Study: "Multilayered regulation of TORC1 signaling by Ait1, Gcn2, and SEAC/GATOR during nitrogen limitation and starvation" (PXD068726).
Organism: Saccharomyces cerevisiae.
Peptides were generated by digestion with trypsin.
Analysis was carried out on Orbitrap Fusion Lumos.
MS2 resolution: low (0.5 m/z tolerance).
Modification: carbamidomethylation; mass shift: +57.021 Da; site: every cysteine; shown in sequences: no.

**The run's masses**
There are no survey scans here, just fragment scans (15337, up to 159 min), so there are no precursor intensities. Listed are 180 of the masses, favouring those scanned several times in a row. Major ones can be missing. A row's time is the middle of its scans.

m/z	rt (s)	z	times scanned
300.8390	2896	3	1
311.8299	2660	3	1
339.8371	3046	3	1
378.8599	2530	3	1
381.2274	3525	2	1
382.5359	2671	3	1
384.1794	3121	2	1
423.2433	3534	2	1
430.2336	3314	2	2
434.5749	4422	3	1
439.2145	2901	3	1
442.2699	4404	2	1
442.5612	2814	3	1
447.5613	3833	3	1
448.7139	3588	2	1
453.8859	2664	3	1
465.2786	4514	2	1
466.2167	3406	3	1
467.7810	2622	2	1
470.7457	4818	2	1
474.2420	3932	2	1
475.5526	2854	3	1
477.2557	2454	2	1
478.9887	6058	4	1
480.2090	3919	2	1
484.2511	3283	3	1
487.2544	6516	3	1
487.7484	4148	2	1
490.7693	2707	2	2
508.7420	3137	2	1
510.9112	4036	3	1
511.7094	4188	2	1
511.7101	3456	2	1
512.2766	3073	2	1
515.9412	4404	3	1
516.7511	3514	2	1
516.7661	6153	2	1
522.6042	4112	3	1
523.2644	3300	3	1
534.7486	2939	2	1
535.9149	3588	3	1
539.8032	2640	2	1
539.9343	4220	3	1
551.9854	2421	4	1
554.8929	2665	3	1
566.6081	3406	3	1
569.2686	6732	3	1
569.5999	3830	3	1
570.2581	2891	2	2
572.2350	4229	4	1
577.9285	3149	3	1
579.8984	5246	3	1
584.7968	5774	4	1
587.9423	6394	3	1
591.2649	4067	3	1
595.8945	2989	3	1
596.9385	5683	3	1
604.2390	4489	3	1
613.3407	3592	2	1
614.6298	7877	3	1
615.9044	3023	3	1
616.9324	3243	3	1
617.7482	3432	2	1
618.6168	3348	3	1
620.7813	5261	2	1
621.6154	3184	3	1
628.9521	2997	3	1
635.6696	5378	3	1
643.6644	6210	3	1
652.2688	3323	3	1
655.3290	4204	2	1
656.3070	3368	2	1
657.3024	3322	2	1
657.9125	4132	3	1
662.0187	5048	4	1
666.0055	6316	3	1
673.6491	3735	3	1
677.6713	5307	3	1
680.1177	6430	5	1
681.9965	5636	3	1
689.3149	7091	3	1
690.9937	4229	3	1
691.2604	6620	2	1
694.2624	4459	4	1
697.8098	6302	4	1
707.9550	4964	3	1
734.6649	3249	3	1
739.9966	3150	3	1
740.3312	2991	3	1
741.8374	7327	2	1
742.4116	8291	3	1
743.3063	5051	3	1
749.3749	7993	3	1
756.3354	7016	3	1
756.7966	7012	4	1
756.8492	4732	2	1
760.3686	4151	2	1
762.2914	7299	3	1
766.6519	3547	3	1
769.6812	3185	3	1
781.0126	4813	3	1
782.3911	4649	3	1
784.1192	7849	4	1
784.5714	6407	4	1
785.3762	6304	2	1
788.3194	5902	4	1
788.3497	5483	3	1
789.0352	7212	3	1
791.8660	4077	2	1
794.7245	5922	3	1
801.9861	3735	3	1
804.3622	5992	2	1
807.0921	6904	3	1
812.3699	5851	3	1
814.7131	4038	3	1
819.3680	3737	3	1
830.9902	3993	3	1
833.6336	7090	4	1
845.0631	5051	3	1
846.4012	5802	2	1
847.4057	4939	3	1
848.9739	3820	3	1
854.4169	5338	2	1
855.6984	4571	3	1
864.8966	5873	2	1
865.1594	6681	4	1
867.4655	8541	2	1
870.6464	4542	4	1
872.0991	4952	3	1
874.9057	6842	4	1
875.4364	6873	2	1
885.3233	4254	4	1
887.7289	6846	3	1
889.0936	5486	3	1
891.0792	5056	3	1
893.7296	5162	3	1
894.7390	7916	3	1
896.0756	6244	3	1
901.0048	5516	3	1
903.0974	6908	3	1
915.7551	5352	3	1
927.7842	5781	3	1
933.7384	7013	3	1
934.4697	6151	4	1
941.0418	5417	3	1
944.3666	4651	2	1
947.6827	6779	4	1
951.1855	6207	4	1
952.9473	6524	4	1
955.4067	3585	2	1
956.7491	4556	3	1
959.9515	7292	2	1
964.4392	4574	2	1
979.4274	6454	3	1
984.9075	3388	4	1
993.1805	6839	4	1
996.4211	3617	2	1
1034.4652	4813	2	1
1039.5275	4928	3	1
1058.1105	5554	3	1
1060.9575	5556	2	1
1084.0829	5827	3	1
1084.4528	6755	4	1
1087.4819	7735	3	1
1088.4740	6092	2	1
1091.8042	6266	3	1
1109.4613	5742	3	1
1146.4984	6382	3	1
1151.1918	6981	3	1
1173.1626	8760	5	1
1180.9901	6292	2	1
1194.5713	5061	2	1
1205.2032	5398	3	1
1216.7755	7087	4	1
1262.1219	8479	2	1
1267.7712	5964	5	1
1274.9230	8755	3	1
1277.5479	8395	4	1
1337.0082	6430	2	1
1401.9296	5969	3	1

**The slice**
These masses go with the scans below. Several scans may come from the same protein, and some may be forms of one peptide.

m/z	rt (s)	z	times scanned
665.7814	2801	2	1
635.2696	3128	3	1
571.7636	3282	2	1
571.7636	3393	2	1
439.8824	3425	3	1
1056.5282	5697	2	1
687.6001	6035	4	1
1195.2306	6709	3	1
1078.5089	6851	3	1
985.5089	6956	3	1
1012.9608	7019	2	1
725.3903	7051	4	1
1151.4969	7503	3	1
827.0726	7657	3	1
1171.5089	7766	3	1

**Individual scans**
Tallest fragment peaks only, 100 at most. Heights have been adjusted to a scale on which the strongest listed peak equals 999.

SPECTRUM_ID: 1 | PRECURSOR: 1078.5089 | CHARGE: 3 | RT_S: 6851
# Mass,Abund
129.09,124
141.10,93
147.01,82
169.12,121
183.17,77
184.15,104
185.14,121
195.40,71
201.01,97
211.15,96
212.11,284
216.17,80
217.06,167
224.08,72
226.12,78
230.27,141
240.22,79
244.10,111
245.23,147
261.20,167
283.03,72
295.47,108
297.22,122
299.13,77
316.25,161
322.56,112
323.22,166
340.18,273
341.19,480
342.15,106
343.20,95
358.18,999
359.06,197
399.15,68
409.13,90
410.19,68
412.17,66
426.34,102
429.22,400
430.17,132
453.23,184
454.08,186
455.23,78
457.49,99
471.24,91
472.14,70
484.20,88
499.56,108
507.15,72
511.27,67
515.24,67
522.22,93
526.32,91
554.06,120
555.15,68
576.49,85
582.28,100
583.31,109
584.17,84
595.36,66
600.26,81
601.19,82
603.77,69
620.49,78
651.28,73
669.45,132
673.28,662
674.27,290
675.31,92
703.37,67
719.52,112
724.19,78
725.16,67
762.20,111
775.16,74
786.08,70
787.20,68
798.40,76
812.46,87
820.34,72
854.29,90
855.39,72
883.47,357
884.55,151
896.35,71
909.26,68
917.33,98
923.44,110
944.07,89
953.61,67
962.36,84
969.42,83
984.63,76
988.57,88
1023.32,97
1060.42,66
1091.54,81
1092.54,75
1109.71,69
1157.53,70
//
Proposed sequence: QTQLESQGS[+79.9663]PAINSANNNSNNTPLPFAPNK, probability 0.50 or QTQLESQGSPAINSANNNS[+79.9663]NNTPLPFAPNK, probability 0.30 or QTQLESQGSPAINSANNNSNNT[+79.9663]PLPFAPNK, probability 0.05
The peaks do not settle the modification site.
Source protein: Transcriptional activator protein DAL81 (DAL81, P21657)
Fragment matches (best match): 129.09 = y1-H2O, 147.01 = y1, 212.11 = b2-H2O, 244.10 = y2-NH3, 261.20 = y2, 340.18 = b3-H2O or y3-H2O, 341.19 = y3-NH3 or b3-NH3, 358.18 = y3 or b3, 412.17 = y4-NH3, 429.22 = y4, 430.17 = y4 M+1, 453.23 = b4-H2O, 471.24 = b4, 582.28 = b5-H2O, 600.26 = b5, 673.28 = y6, 674.27 = y6 M+1, 798.40 = b7-NH3, 883.47 = y8, 884.55 = y8 M+1, 962.36 = b19-H3PO4(2+), 984.63 = y9

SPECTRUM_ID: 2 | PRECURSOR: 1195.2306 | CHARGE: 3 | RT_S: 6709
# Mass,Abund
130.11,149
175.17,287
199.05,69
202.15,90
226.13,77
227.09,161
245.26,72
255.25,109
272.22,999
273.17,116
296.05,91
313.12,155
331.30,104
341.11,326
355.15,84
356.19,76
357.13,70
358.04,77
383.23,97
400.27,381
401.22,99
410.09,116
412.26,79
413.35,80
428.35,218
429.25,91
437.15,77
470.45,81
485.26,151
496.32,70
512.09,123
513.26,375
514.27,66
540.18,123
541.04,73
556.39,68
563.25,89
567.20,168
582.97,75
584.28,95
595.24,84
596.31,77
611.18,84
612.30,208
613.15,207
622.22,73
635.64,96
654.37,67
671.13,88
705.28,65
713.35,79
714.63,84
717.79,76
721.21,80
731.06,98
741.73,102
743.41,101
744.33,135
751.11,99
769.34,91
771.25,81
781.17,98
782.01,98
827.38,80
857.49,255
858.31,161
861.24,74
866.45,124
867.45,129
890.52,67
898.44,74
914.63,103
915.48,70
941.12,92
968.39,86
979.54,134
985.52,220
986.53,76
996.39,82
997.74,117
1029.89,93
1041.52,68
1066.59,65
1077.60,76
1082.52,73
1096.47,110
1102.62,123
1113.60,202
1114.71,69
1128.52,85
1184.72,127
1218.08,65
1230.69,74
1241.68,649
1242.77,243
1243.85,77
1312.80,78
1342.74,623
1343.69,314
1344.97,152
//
Proposed sequence: [+42.0106]-SSNPENSGVNANNNTGTGNADAITGAQQNMVLQPR, probability 0.99
Source protein: SAGA complex/transcription factor TFIID complex subunit TAF12 (TAF12, Q03761)
Fragment matches: 130.11 = b1, 175.17 = y1, 199.05 = b2-H2O, 272.22 = y2, 313.12 = b3-H2O, 331.30 = b3, 383.23 = y3-NH3, 400.27 = y3, 401.22 = y3 M+1, 428.35 = b4, 496.32 = y4-NH3, 513.26 = y4, 514.27 = y4 M+1, 612.30 = y5, 654.37 = b6-NH3, 743.41 = y6, 857.49 = y7, 858.31 = y7 M+1, 985.52 = y8, 986.53 = y8 M+1, 1082.52 = b11-NH3, 1113.60 = y9, 1114.71 = y9 M+1, 1184.72 = y10, 1241.68 = y11, 1242.77 = y11 M+1, 1342.74 = y12, 1343.69 = y12 M+1

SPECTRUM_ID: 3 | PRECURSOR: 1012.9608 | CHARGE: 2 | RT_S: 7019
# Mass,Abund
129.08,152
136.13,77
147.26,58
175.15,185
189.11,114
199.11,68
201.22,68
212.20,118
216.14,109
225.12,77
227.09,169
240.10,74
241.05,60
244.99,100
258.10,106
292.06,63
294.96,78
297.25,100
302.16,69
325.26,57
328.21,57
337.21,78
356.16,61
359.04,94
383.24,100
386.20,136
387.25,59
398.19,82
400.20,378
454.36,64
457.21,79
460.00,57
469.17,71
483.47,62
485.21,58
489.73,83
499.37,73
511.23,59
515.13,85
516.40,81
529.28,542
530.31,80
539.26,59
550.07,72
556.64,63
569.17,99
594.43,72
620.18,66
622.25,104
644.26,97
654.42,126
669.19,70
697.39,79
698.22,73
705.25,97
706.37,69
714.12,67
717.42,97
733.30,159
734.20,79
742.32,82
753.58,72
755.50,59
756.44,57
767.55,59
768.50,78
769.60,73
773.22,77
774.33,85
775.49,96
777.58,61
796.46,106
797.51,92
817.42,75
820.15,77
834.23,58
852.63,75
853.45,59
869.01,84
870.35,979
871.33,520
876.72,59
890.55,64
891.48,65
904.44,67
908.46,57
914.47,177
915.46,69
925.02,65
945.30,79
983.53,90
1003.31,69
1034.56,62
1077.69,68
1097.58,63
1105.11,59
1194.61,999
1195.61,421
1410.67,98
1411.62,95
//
Proposed sequence: TSS[+79.9663]QLSFPNIPEDEPQR, probability 0.60 or TSSQLS[+79.9663]FPNIPEDEPQR, probability 0.30 or TS[+79.9663]SQLSFPNIPEDEPQR, probability 0.05 or T[+79.9663]SSQLSFPNIPEDEPQR, probability 0.05
The peaks do not settle the modification site.
Source protein: Protein PAL1 (PAL1, Q05518)
Fragment matches (best match): 175.15 = y1, 189.11 = b2, 258.10 = b3-H3PO4, 328.21 = a3, 356.16 = b3, 383.24 = y3-NH3, 386.20 = b4-H3PO4, 400.20 = y3, 499.37 = b5-H3PO4, 511.23 = y4-H2O, 529.28 = y4, 530.31 = y4 M+1, 569.17 = a5, 644.26 = y5, 733.30 = b7-H3PO4, 734.20 = b7-H3PO4 M+1, 773.22 = y6, 870.35 = y7, 871.33 = y7 M+1, 983.53 = y8, 1097.58 = y9, 1194.61 = y10, 1195.61 = y10 M+1, 1410.67 = y12-H2O

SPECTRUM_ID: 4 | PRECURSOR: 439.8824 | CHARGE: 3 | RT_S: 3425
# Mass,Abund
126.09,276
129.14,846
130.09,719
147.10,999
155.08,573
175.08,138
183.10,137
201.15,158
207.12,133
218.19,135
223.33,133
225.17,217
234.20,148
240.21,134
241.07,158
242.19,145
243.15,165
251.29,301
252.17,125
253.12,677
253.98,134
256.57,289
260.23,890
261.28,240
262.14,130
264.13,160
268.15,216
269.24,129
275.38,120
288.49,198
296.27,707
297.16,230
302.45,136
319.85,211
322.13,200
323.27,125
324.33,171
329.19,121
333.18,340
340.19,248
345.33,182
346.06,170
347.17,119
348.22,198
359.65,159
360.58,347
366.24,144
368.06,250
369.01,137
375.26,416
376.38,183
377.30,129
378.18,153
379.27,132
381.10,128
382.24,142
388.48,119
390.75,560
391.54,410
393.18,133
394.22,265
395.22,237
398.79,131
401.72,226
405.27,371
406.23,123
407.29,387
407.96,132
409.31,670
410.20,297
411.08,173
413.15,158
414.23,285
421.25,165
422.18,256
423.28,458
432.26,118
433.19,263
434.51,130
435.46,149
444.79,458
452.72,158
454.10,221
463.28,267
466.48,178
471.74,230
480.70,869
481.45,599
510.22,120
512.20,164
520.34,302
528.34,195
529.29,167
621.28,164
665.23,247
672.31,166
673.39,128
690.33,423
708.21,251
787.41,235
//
Proposed sequence: SLLHSTS[+79.9663]HDIK, probability 0.70 or SLLHST[+79.9663]SHDIK, probability 0.10 or SLLHS[+79.9663]TSHDIK, probability 0.10
The peaks do not settle the modification site.
Source protein: F-box protein SKP2 (SKP2, P42843)
Fragment matches (best match): 129.14 = y1-H2O, 147.10 = y1, 201.15 = b2, 260.23 = y2, 296.27 = b3-H2O, 340.19 = y5(2+), 375.26 = y3, 390.75 = y6(2+), 407.29 = precursor-H3PO4(3+), 480.70 = b9-H3PO4(2+), 512.20 = y4

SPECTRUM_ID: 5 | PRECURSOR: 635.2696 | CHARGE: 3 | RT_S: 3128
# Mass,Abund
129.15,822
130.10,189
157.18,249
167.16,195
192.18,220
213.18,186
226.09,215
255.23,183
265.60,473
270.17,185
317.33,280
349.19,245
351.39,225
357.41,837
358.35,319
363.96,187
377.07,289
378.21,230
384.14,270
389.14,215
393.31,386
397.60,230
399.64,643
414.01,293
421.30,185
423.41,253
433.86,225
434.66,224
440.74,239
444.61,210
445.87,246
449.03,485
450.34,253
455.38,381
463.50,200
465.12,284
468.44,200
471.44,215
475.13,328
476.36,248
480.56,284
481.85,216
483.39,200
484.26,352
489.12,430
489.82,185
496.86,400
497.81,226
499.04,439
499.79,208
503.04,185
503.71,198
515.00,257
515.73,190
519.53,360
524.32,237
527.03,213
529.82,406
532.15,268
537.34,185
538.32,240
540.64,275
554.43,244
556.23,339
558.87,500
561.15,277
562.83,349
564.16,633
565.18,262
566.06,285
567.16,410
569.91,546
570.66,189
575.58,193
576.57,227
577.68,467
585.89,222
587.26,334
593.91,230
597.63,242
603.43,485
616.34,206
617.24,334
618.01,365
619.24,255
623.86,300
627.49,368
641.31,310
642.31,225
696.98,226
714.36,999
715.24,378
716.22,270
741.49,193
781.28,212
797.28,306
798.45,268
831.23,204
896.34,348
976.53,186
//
Proposed sequence: KTSQSS[+79.9663]PNVT[+79.9663]PSHMSR, probability 0.55 or KTS[+79.9663]QSSPNVT[+79.9663]PSHMSR, probability 0.20 or KT[+79.9663]SQSSPNVT[+79.9663]PSHMSR, probability 0.10 or KTSQS[+79.9663]SPNVT[+79.9663]PSHMSR, probability 0.05
The peaks do not settle the modification site.
Source protein: Transcriptional activator protein DAL81 (DAL81, P21657)
Fragment matches (best match): 157.18 = y1-H2O, 213.18 = b2-NH3, 317.33 = b3, 393.31 = y3, 532.15 = b5, 603.43 = y10(2+), 617.24 = y5, 714.36 = y6, 715.24 = y6 M+1

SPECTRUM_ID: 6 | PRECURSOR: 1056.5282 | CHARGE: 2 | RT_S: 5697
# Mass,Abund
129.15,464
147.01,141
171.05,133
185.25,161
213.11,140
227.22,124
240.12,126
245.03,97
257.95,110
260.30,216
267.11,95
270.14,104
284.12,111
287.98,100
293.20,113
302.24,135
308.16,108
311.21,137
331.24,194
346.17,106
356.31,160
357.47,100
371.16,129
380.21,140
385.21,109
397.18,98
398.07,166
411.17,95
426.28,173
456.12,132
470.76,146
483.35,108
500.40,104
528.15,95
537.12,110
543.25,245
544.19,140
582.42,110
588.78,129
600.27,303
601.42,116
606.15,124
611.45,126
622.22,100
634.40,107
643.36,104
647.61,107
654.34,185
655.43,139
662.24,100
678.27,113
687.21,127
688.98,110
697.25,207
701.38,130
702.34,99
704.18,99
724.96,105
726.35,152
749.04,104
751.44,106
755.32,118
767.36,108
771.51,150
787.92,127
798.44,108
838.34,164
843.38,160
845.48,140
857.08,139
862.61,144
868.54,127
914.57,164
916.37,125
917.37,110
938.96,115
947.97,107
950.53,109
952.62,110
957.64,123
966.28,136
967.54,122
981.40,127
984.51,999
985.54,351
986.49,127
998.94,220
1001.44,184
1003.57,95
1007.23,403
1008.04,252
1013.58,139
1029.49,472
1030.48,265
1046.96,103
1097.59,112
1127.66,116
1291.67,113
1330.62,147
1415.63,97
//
Proposed sequence: KIS[+79.9663]SSNSTEIPSVTGPDALK via the M+1 peak, probability 0.40 or KISS[+79.9663]SNSTEIPSVTGPDALK via the M+1 peak, probability 0.25 or KISSSNST[+79.9663]EIPSVTGPDALK via the M+1 peak, probability 0.15 or KISSS[+79.9663]NSTEIPSVTGPDALK via the M+1 peak, probability 0.15
The peaks do not settle the modification site.
Source protein: SAGA complex/transcription factor TFIID complex subunit TAF12 (TAF12, Q03761)
Fragment matches (best match): 129.15 = y1-H2O, 147.01 = y1, 260.30 = y2, 311.21 = b3-H3PO4, 331.24 = y3, 543.25 = y5, 600.27 = y6, 601.42 = y6 M+1, 697.25 = b6, 701.38 = y7, 767.36 = b7-NH3, 916.37 = b9-H3PO4, 984.51 = y10, 985.54 = y10 M+1, 1007.23 = precursor-H3PO4(2+), 1029.49 = b10-H3PO4, 1030.48 = b10-H3PO4 M+1, 1046.96 = precursor-H2O(2+), 1097.59 = y11

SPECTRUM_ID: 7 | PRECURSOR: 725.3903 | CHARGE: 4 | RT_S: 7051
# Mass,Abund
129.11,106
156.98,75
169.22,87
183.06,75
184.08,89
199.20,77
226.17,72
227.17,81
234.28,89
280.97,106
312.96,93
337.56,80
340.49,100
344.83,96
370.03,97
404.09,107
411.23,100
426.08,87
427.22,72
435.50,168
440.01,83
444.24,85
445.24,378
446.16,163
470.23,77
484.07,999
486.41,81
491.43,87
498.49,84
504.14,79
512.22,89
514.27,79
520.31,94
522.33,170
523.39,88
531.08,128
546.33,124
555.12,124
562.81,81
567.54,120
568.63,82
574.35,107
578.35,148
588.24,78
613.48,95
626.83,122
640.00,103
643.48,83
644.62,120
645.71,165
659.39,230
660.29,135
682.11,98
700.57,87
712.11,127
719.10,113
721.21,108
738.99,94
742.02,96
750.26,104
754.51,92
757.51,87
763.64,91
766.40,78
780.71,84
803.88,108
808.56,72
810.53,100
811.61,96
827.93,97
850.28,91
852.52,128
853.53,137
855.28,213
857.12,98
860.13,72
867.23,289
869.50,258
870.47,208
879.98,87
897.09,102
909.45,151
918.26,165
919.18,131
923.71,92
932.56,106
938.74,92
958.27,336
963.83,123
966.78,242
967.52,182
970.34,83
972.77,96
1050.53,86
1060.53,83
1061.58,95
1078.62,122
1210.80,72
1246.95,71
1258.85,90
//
Proposed sequence: KDS[+79.9663]PSFLPGQQRPTIISPPILTPGGSK, probability 0.95
Source protein: CRE-binding bZIP protein SKO1 (SKO1, Q02100)
Fragment matches: 129.11 = y1-H2O, 156.98 = b3-H3PO4(2+), 226.17 = b2-H2O, 234.28 = y2, 411.23 = b3, 445.24 = y5, 484.07 = y10(2+), 520.31 = b10-H3PO4(2+), 546.33 = y6, 588.24 = y17(3+), 659.39 = y7, 721.21 = precursor-H2O(4+), 808.56 = y16-H2O(2+), 810.53 = b14(2+), 852.52 = y9-NH3, 855.28 = b7, 867.23 = b15(2+), 869.50 = y9, 923.71 = b16(2+), 958.27 = b17-H2O(2+)

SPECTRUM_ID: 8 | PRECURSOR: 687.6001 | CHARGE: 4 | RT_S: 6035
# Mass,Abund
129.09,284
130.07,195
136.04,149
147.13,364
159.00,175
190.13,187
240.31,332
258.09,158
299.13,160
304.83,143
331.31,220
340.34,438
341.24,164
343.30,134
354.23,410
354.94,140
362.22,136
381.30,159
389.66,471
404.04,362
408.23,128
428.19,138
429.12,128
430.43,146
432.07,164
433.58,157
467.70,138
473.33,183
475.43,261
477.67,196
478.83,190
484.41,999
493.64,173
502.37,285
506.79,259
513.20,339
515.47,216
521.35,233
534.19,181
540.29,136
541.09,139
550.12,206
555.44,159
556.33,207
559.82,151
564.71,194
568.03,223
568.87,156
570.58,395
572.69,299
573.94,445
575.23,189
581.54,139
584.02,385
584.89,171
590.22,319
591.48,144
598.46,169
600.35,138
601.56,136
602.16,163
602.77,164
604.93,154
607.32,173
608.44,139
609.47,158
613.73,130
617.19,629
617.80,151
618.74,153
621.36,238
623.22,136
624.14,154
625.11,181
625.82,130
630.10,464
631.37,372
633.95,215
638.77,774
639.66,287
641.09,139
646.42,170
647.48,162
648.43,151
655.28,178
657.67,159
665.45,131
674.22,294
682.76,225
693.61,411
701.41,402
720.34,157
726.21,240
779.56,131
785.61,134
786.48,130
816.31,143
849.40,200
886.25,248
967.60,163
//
Proposed sequence: RRS[+79.9663]QVVFADSTPENIEHEIIAQK, probability 0.99
Source protein: Protein STB3 (STB3, Q12427)
Fragment matches: 129.09 = a1 or y1-H2O, 147.13 = y1, 354.23 = b5(2+), 404.04 = b6(2+), 484.41 = y8(2+), 570.58 = b9(2+), 590.22 = b4-H2O, 693.61 = b18-H3PO4(3+), 701.41 = y6, 785.61 = b14-H3PO4(2+), 967.60 = y8

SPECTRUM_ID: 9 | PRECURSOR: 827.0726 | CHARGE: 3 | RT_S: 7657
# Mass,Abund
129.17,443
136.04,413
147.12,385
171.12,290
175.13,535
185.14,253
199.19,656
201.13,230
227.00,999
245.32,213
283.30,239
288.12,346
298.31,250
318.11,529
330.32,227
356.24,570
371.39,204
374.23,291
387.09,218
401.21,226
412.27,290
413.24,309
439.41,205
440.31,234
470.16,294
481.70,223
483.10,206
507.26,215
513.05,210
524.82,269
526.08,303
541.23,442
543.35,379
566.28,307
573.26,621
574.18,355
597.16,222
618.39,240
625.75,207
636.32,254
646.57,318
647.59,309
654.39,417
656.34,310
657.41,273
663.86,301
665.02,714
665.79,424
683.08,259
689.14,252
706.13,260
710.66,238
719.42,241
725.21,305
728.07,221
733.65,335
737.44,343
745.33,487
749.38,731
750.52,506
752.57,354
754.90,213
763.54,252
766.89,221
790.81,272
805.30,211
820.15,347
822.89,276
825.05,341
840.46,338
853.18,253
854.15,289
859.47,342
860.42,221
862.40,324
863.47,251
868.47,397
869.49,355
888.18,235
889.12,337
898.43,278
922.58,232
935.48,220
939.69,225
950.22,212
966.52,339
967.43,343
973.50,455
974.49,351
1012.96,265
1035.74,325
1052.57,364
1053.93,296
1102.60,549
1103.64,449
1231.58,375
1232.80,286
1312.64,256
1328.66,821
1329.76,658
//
Proposed sequence: unassigned

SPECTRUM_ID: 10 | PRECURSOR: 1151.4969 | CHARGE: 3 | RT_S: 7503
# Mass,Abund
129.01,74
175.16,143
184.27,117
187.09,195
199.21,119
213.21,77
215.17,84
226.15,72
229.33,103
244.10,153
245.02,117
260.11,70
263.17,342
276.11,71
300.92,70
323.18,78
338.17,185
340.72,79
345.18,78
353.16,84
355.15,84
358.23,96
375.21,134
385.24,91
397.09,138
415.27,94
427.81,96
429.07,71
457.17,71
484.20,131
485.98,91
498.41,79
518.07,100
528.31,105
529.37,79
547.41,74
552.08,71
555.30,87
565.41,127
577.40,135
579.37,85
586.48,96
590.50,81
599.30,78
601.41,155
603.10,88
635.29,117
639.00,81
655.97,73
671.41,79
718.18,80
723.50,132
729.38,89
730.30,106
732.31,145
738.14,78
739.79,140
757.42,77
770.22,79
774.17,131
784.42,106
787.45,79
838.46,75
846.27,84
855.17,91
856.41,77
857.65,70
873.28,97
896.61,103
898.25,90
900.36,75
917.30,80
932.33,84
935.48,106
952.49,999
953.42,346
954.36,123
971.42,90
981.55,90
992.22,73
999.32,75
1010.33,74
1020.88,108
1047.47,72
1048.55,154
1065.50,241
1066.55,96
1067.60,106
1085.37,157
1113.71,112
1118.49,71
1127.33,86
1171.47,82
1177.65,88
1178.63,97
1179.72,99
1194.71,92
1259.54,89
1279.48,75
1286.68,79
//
Proposed sequence: TIT[+79.9663]SVDETDEDVGDEN[+0.9840]DQETLIGYENNSIR, probability 0.35 or TITS[+79.9663]VDETDEDVGDENDQETLIGYENNSIR via the M+1 peak, probability 0.15 or TIT[+79.9663]SVDETDEDVGDENDQETLIGYENNSIR via the M+1 peak, probability 0.15 or TITSVDET[+79.9663]DEDVGDENDQETLIGYENNSIR via the M+1 peak, probability 0.10
Source protein: F-box protein SKP2 (SKP2, P42843), if the peptide is right
Fragment matches (best match): 175.16 = y1, 187.09 = a2, 215.17 = b2, 358.23 = y3-NH3, 375.21 = y3, 385.24 = b4-H3PO4, 484.20 = b5-H3PO4, 599.30 = b6-H3PO4, 732.31 = y6, 952.49 = y8, 953.42 = y8 M+1, 1047.47 = y9-H2O, 1065.50 = y9, 1066.55 = y9 M+1, 1171.47 = b10, 1178.63 = y10, 1194.71 = b21(2+), 1279.48 = b23(2+)

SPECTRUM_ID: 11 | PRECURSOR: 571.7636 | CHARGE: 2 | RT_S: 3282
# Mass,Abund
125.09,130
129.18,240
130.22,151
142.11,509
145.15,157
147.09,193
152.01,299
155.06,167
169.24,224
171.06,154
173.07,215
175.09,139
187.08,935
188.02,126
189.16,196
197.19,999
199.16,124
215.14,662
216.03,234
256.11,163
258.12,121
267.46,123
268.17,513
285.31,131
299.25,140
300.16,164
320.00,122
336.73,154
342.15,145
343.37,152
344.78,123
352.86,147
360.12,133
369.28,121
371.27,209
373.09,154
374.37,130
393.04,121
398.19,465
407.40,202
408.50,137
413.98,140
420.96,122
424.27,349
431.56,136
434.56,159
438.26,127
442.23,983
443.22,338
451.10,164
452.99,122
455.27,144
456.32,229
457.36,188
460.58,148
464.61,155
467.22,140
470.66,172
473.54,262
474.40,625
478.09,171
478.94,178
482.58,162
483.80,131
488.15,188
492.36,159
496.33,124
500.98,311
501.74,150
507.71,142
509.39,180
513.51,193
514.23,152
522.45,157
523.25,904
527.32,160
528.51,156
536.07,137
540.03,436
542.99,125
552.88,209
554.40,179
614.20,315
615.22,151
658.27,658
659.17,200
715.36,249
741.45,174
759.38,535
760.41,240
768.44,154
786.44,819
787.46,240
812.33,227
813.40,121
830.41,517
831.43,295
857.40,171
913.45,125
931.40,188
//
Proposed sequence: LTATSEPTS[+79.9663]R, probability 0.85 or LTATSEPT[+79.9663]SR, probability 0.10
The peaks do not settle the modification site.
Source protein: Protein STB3 (STB3, Q12427)
Fragment matches (best match): 175.09 = y1, 187.08 = a2, 197.19 = b2-H2O, 215.14 = b2, 258.12 = a3, 268.17 = b3-H2O, 342.15 = y2, 369.28 = b4-H2O, 442.23 = y4-H3PO4, 474.40 = b5, 523.25 = precursor-H3PO4(2+), 540.03 = y4, 658.27 = y6-H3PO4, 659.17 = y6-H3PO4 M+1, 759.38 = y7-H3PO4, 760.41 = y7-H3PO4 M+1, 830.41 = y8-H3PO4, 831.43 = y8-H3PO4 M+1, 857.40 = y7, 931.40 = y9-H3PO4

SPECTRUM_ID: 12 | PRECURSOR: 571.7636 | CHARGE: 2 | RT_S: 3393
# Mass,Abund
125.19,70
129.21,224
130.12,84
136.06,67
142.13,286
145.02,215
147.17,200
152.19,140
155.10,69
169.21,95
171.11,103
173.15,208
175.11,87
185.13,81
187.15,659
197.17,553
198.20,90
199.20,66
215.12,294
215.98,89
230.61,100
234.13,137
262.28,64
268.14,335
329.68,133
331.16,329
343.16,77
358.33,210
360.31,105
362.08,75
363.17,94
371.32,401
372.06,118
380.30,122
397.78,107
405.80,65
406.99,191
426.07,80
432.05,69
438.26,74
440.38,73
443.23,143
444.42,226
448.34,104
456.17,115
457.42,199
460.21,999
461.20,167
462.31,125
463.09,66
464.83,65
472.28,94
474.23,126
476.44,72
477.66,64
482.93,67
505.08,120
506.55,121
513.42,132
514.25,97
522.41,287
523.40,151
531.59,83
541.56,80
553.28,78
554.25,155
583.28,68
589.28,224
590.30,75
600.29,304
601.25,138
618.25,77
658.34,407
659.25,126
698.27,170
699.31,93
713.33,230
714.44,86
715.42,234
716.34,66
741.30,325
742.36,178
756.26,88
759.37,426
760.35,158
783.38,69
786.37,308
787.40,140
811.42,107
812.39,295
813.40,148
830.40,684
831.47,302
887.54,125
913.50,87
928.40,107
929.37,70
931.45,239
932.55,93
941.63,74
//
Proposed sequence: LTATS[+79.9663]EPTSR, probability 0.98
Source protein: Protein STB3 (STB3, Q12427)
Fragment matches: 175.11 = y1, 187.15 = a2, 197.17 = b2-H2O, 215.12 = b2, 262.28 = y2, 268.14 = b3-H2O, 363.17 = y3, 443.23 = y4-NH3, 456.17 = b5-H3PO4, 460.21 = y4, 461.20 = y4 M+1, 464.83 = y8(2+), 554.25 = b5, 589.28 = y5, 590.30 = y5 M+1, 658.34 = y6-H3PO4, 659.25 = y6-H3PO4 M+1, 756.26 = y6, 759.37 = y7-H3PO4, 760.35 = y7-H3PO4 M+1, 783.38 = b8-H3PO4, 830.40 = y8-H3PO4, 831.47 = y8-H3PO4 M+1, 928.40 = y8, 929.37 = y8 M+1, 931.45 = y9-H3PO4, 932.55 = y9-H3PO4 M+1

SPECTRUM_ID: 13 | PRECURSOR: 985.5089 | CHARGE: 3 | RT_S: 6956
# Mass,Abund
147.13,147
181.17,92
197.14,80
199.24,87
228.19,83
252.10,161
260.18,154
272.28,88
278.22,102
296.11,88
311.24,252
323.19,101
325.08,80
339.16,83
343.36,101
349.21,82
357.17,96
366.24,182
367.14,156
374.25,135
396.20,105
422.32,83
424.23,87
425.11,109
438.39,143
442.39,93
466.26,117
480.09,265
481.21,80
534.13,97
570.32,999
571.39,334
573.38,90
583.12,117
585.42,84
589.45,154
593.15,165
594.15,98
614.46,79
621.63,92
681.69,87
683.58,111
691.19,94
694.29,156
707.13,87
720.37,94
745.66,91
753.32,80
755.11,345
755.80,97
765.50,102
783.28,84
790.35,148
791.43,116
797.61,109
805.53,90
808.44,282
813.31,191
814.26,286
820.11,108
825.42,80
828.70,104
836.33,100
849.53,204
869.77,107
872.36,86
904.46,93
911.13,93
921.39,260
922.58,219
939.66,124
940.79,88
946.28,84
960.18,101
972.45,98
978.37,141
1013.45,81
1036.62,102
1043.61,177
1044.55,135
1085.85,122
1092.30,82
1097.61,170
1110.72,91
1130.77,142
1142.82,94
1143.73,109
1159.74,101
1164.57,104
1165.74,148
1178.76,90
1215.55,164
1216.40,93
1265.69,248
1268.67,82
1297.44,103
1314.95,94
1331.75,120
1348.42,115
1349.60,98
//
Proposed sequence: VEHNITNIDGATT[+79.9663]PPTAVASTTIPVNIK, probability 0.75 or VEHNITNIDGAT[+79.9663]TPPTAVASTTIPVNIK, probability 0.15 or VEHNITNIDGATTPPT[+79.9663]AVASTTIPVNIK, probability 0.10
The peaks do not settle the modification site.
Source protein: Protein STB3 (STB3, Q12427)
Fragment matches (best match): 147.13 = y1, 260.18 = y2, 366.24 = b3, 374.25 = y3, 480.09 = b4, 481.21 = b4 M+1, 570.32 = y5, 571.39 = y5 M+1, 593.15 = b5, 683.58 = y6, 694.29 = b6, 755.11 = y15(2+), 790.35 = b7-H2O, 808.44 = b7, 921.39 = b8, 960.18 = y19(2+), 972.45 = y9, 1036.62 = b9, 1043.61 = y10, 1044.55 = y10 M+1, 1142.82 = y11, 1164.57 = b11, 1265.69 = b12, 1348.42 = b26(2+)

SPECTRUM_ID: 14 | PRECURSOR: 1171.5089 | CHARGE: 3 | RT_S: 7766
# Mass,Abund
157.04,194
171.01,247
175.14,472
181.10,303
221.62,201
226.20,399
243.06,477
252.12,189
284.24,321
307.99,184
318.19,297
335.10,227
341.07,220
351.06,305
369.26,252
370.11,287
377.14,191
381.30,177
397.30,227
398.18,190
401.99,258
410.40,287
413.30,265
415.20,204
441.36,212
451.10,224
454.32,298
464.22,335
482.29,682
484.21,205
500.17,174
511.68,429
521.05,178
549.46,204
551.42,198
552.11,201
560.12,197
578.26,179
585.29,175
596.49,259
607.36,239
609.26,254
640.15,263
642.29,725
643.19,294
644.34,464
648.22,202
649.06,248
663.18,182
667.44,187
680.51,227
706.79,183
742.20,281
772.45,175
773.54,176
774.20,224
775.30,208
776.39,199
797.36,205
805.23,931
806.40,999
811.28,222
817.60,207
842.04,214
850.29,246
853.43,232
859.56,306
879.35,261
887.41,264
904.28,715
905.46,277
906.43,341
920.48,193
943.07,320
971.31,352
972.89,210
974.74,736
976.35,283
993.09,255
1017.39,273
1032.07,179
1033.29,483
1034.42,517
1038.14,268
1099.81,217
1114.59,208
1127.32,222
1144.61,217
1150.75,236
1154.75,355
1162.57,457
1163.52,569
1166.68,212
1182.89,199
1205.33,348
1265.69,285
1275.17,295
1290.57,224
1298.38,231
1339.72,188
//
Proposed sequence: ESITS[+79.9663]PTIGINQGDVTEGNNNQEEVYCFCR via the M+1 peak, probability 0.55 or ES[+79.9663]ITSPTIGINQGDVTEGNNNQEEVYCFCR via the M+1 peak, probability 0.15 or ESIT[+79.9663]SPTIGINQGDVTEGNNNQEEVYCFCR via the M+1 peak, probability 0.10 or ESITSPT[+79.9663]IGINQGDVTEGNNNQEEVYCFCR via the M+1 peak, probability 0.05
The peaks do not settle the modification site.
Source protein: Protein YNG1 (YNG1, Q08465)
Fragment matches (best match): 175.14 = y1, 335.10 = y2, 413.30 = b4-H2O, 464.22 = y3-H2O, 482.29 = y3, 500.17 = b5-H3PO4, 642.29 = y4, 643.19 = y4 M+1, 805.23 = y5, 887.41 = y6-NH3, 904.28 = y6, 905.46 = y6 M+1, 1033.29 = y7, 1162.57 = y8, 1166.68 = b22-H2O(2+), 1290.57 = y9

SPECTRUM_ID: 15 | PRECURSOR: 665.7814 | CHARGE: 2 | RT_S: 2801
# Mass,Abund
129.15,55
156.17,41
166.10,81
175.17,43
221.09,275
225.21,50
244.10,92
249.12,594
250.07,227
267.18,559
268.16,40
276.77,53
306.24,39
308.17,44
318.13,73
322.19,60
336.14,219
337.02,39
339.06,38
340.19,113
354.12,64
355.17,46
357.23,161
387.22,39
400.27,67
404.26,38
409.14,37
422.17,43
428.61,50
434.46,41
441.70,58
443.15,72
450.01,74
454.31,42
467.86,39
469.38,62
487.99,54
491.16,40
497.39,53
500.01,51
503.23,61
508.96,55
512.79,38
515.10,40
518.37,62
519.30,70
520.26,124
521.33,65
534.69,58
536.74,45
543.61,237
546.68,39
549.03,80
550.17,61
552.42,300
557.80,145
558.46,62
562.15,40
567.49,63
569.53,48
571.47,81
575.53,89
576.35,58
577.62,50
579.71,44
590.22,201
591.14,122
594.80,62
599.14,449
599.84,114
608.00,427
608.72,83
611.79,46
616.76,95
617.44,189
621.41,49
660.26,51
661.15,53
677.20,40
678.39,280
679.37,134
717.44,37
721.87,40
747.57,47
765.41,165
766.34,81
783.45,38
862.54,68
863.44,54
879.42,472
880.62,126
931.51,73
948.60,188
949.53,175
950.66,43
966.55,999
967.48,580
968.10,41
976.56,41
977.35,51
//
Proposed sequence: EHSNSGTYIS[+79.9663]R, probability 0.85 or EHSNSGT[+79.9663]YISR, probability 0.10
The peaks do not settle the modification site.
Source protein: Protein PAL1 (PAL1, Q05518)
Fragment matches (best match): 175.17 = y1, 244.10 = y2-H3PO4, 249.12 = b2-H2O, 267.18 = b2, 336.14 = b3-H2O, 354.12 = b3, 357.23 = y3-H3PO4, 520.26 = y4-H3PO4, 552.42 = y10-H3PO4(2+), 616.76 = precursor-H3PO4(2+), 621.41 = y5-H3PO4, 678.39 = y6-H3PO4, 679.37 = y6-H3PO4 M+1, 765.41 = y7-H3PO4, 766.34 = y7-H3PO4 M+1, 879.42 = y8-H3PO4, 966.55 = y9-H3PO4, 967.48 = y9-H3PO4 M+1, 977.35 = y8

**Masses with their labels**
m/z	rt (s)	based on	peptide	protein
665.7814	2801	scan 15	EHSNSGTYIS[+79.9663]R (site uncertain)	PAL1
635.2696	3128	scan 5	KTSQSS[+79.9663]PNVT[+79.9663]PSHMSR (site uncertain)	DAL81
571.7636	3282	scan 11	LTATSEPTS[+79.9663]R (site uncertain)	STB3
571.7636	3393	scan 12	LTATS[+79.9663]EPTSR	STB3
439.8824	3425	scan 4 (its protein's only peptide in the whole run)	SLLHSTS[+79.9663]HDIK (site uncertain)	SKP2 (rests on one peptide)
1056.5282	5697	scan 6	KIS[+79.9663]SSNSTEIPSVTGPDALK via the M+1 peak (site uncertain)	TAF12
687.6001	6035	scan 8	RRS[+79.9663]QVVFADSTPENIEHEIIAQK	STB3
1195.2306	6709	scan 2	[+42.0106]-SSNPENSGVNANNNTGTGNADAITGAQQNMVLQPR	TAF12
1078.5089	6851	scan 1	QTQLESQGS[+79.9663]PAINSANNNSNNTPLPFAPNK (site uncertain)	DAL81
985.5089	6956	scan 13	VEHNITNIDGATT[+79.9663]PPTAVASTTIPVNIK (site uncertain)	STB3
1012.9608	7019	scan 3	TSS[+79.9663]QLSFPNIPEDEPQR (site uncertain)	PAL1
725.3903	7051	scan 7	KDS[+79.9663]PSFLPGQQRPTIISPPILTPGGSK	SKO1
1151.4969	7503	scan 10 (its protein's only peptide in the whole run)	TIT[+79.9663]SVDETDEDVGDEN[+0.9840]DQETLIGYENNSIR (only a guess)	SKP2, if the peptide is right (rests on one peptide)
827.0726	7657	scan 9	no label	-
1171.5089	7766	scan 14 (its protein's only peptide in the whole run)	ESITS[+79.9663]PTIGINQGDVTEGNNNQEEVYCFCR via the M+1 peak (site uncertain)	YNG1 (rests on one peptide)

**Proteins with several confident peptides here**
- Scans 1 and 5: 2 peptides of Transcriptional activator protein DAL81 (DAL81, P21657). These scans cover residues 825-854 and 858-873 of its 970 residues.
- Scans 2 and 6: 2 peptides of SAGA complex/transcription factor TFIID complex subunit TAF12 (TAF12, Q03761). These scans cover residues 2-36 and 284-303 of its 539 residues.
- Scans 3 and 15: 2 peptides of Protein PAL1 (PAL1, Q05518). These scans cover residues 59-75 and 193-203 of its 499 residues.
- Scans 8, 11, 12 and 13: 3 peptides of Protein STB3 (STB3, Q12427). These scans cover residues 163-190, 252-274 and 333-342 of its 513 residues.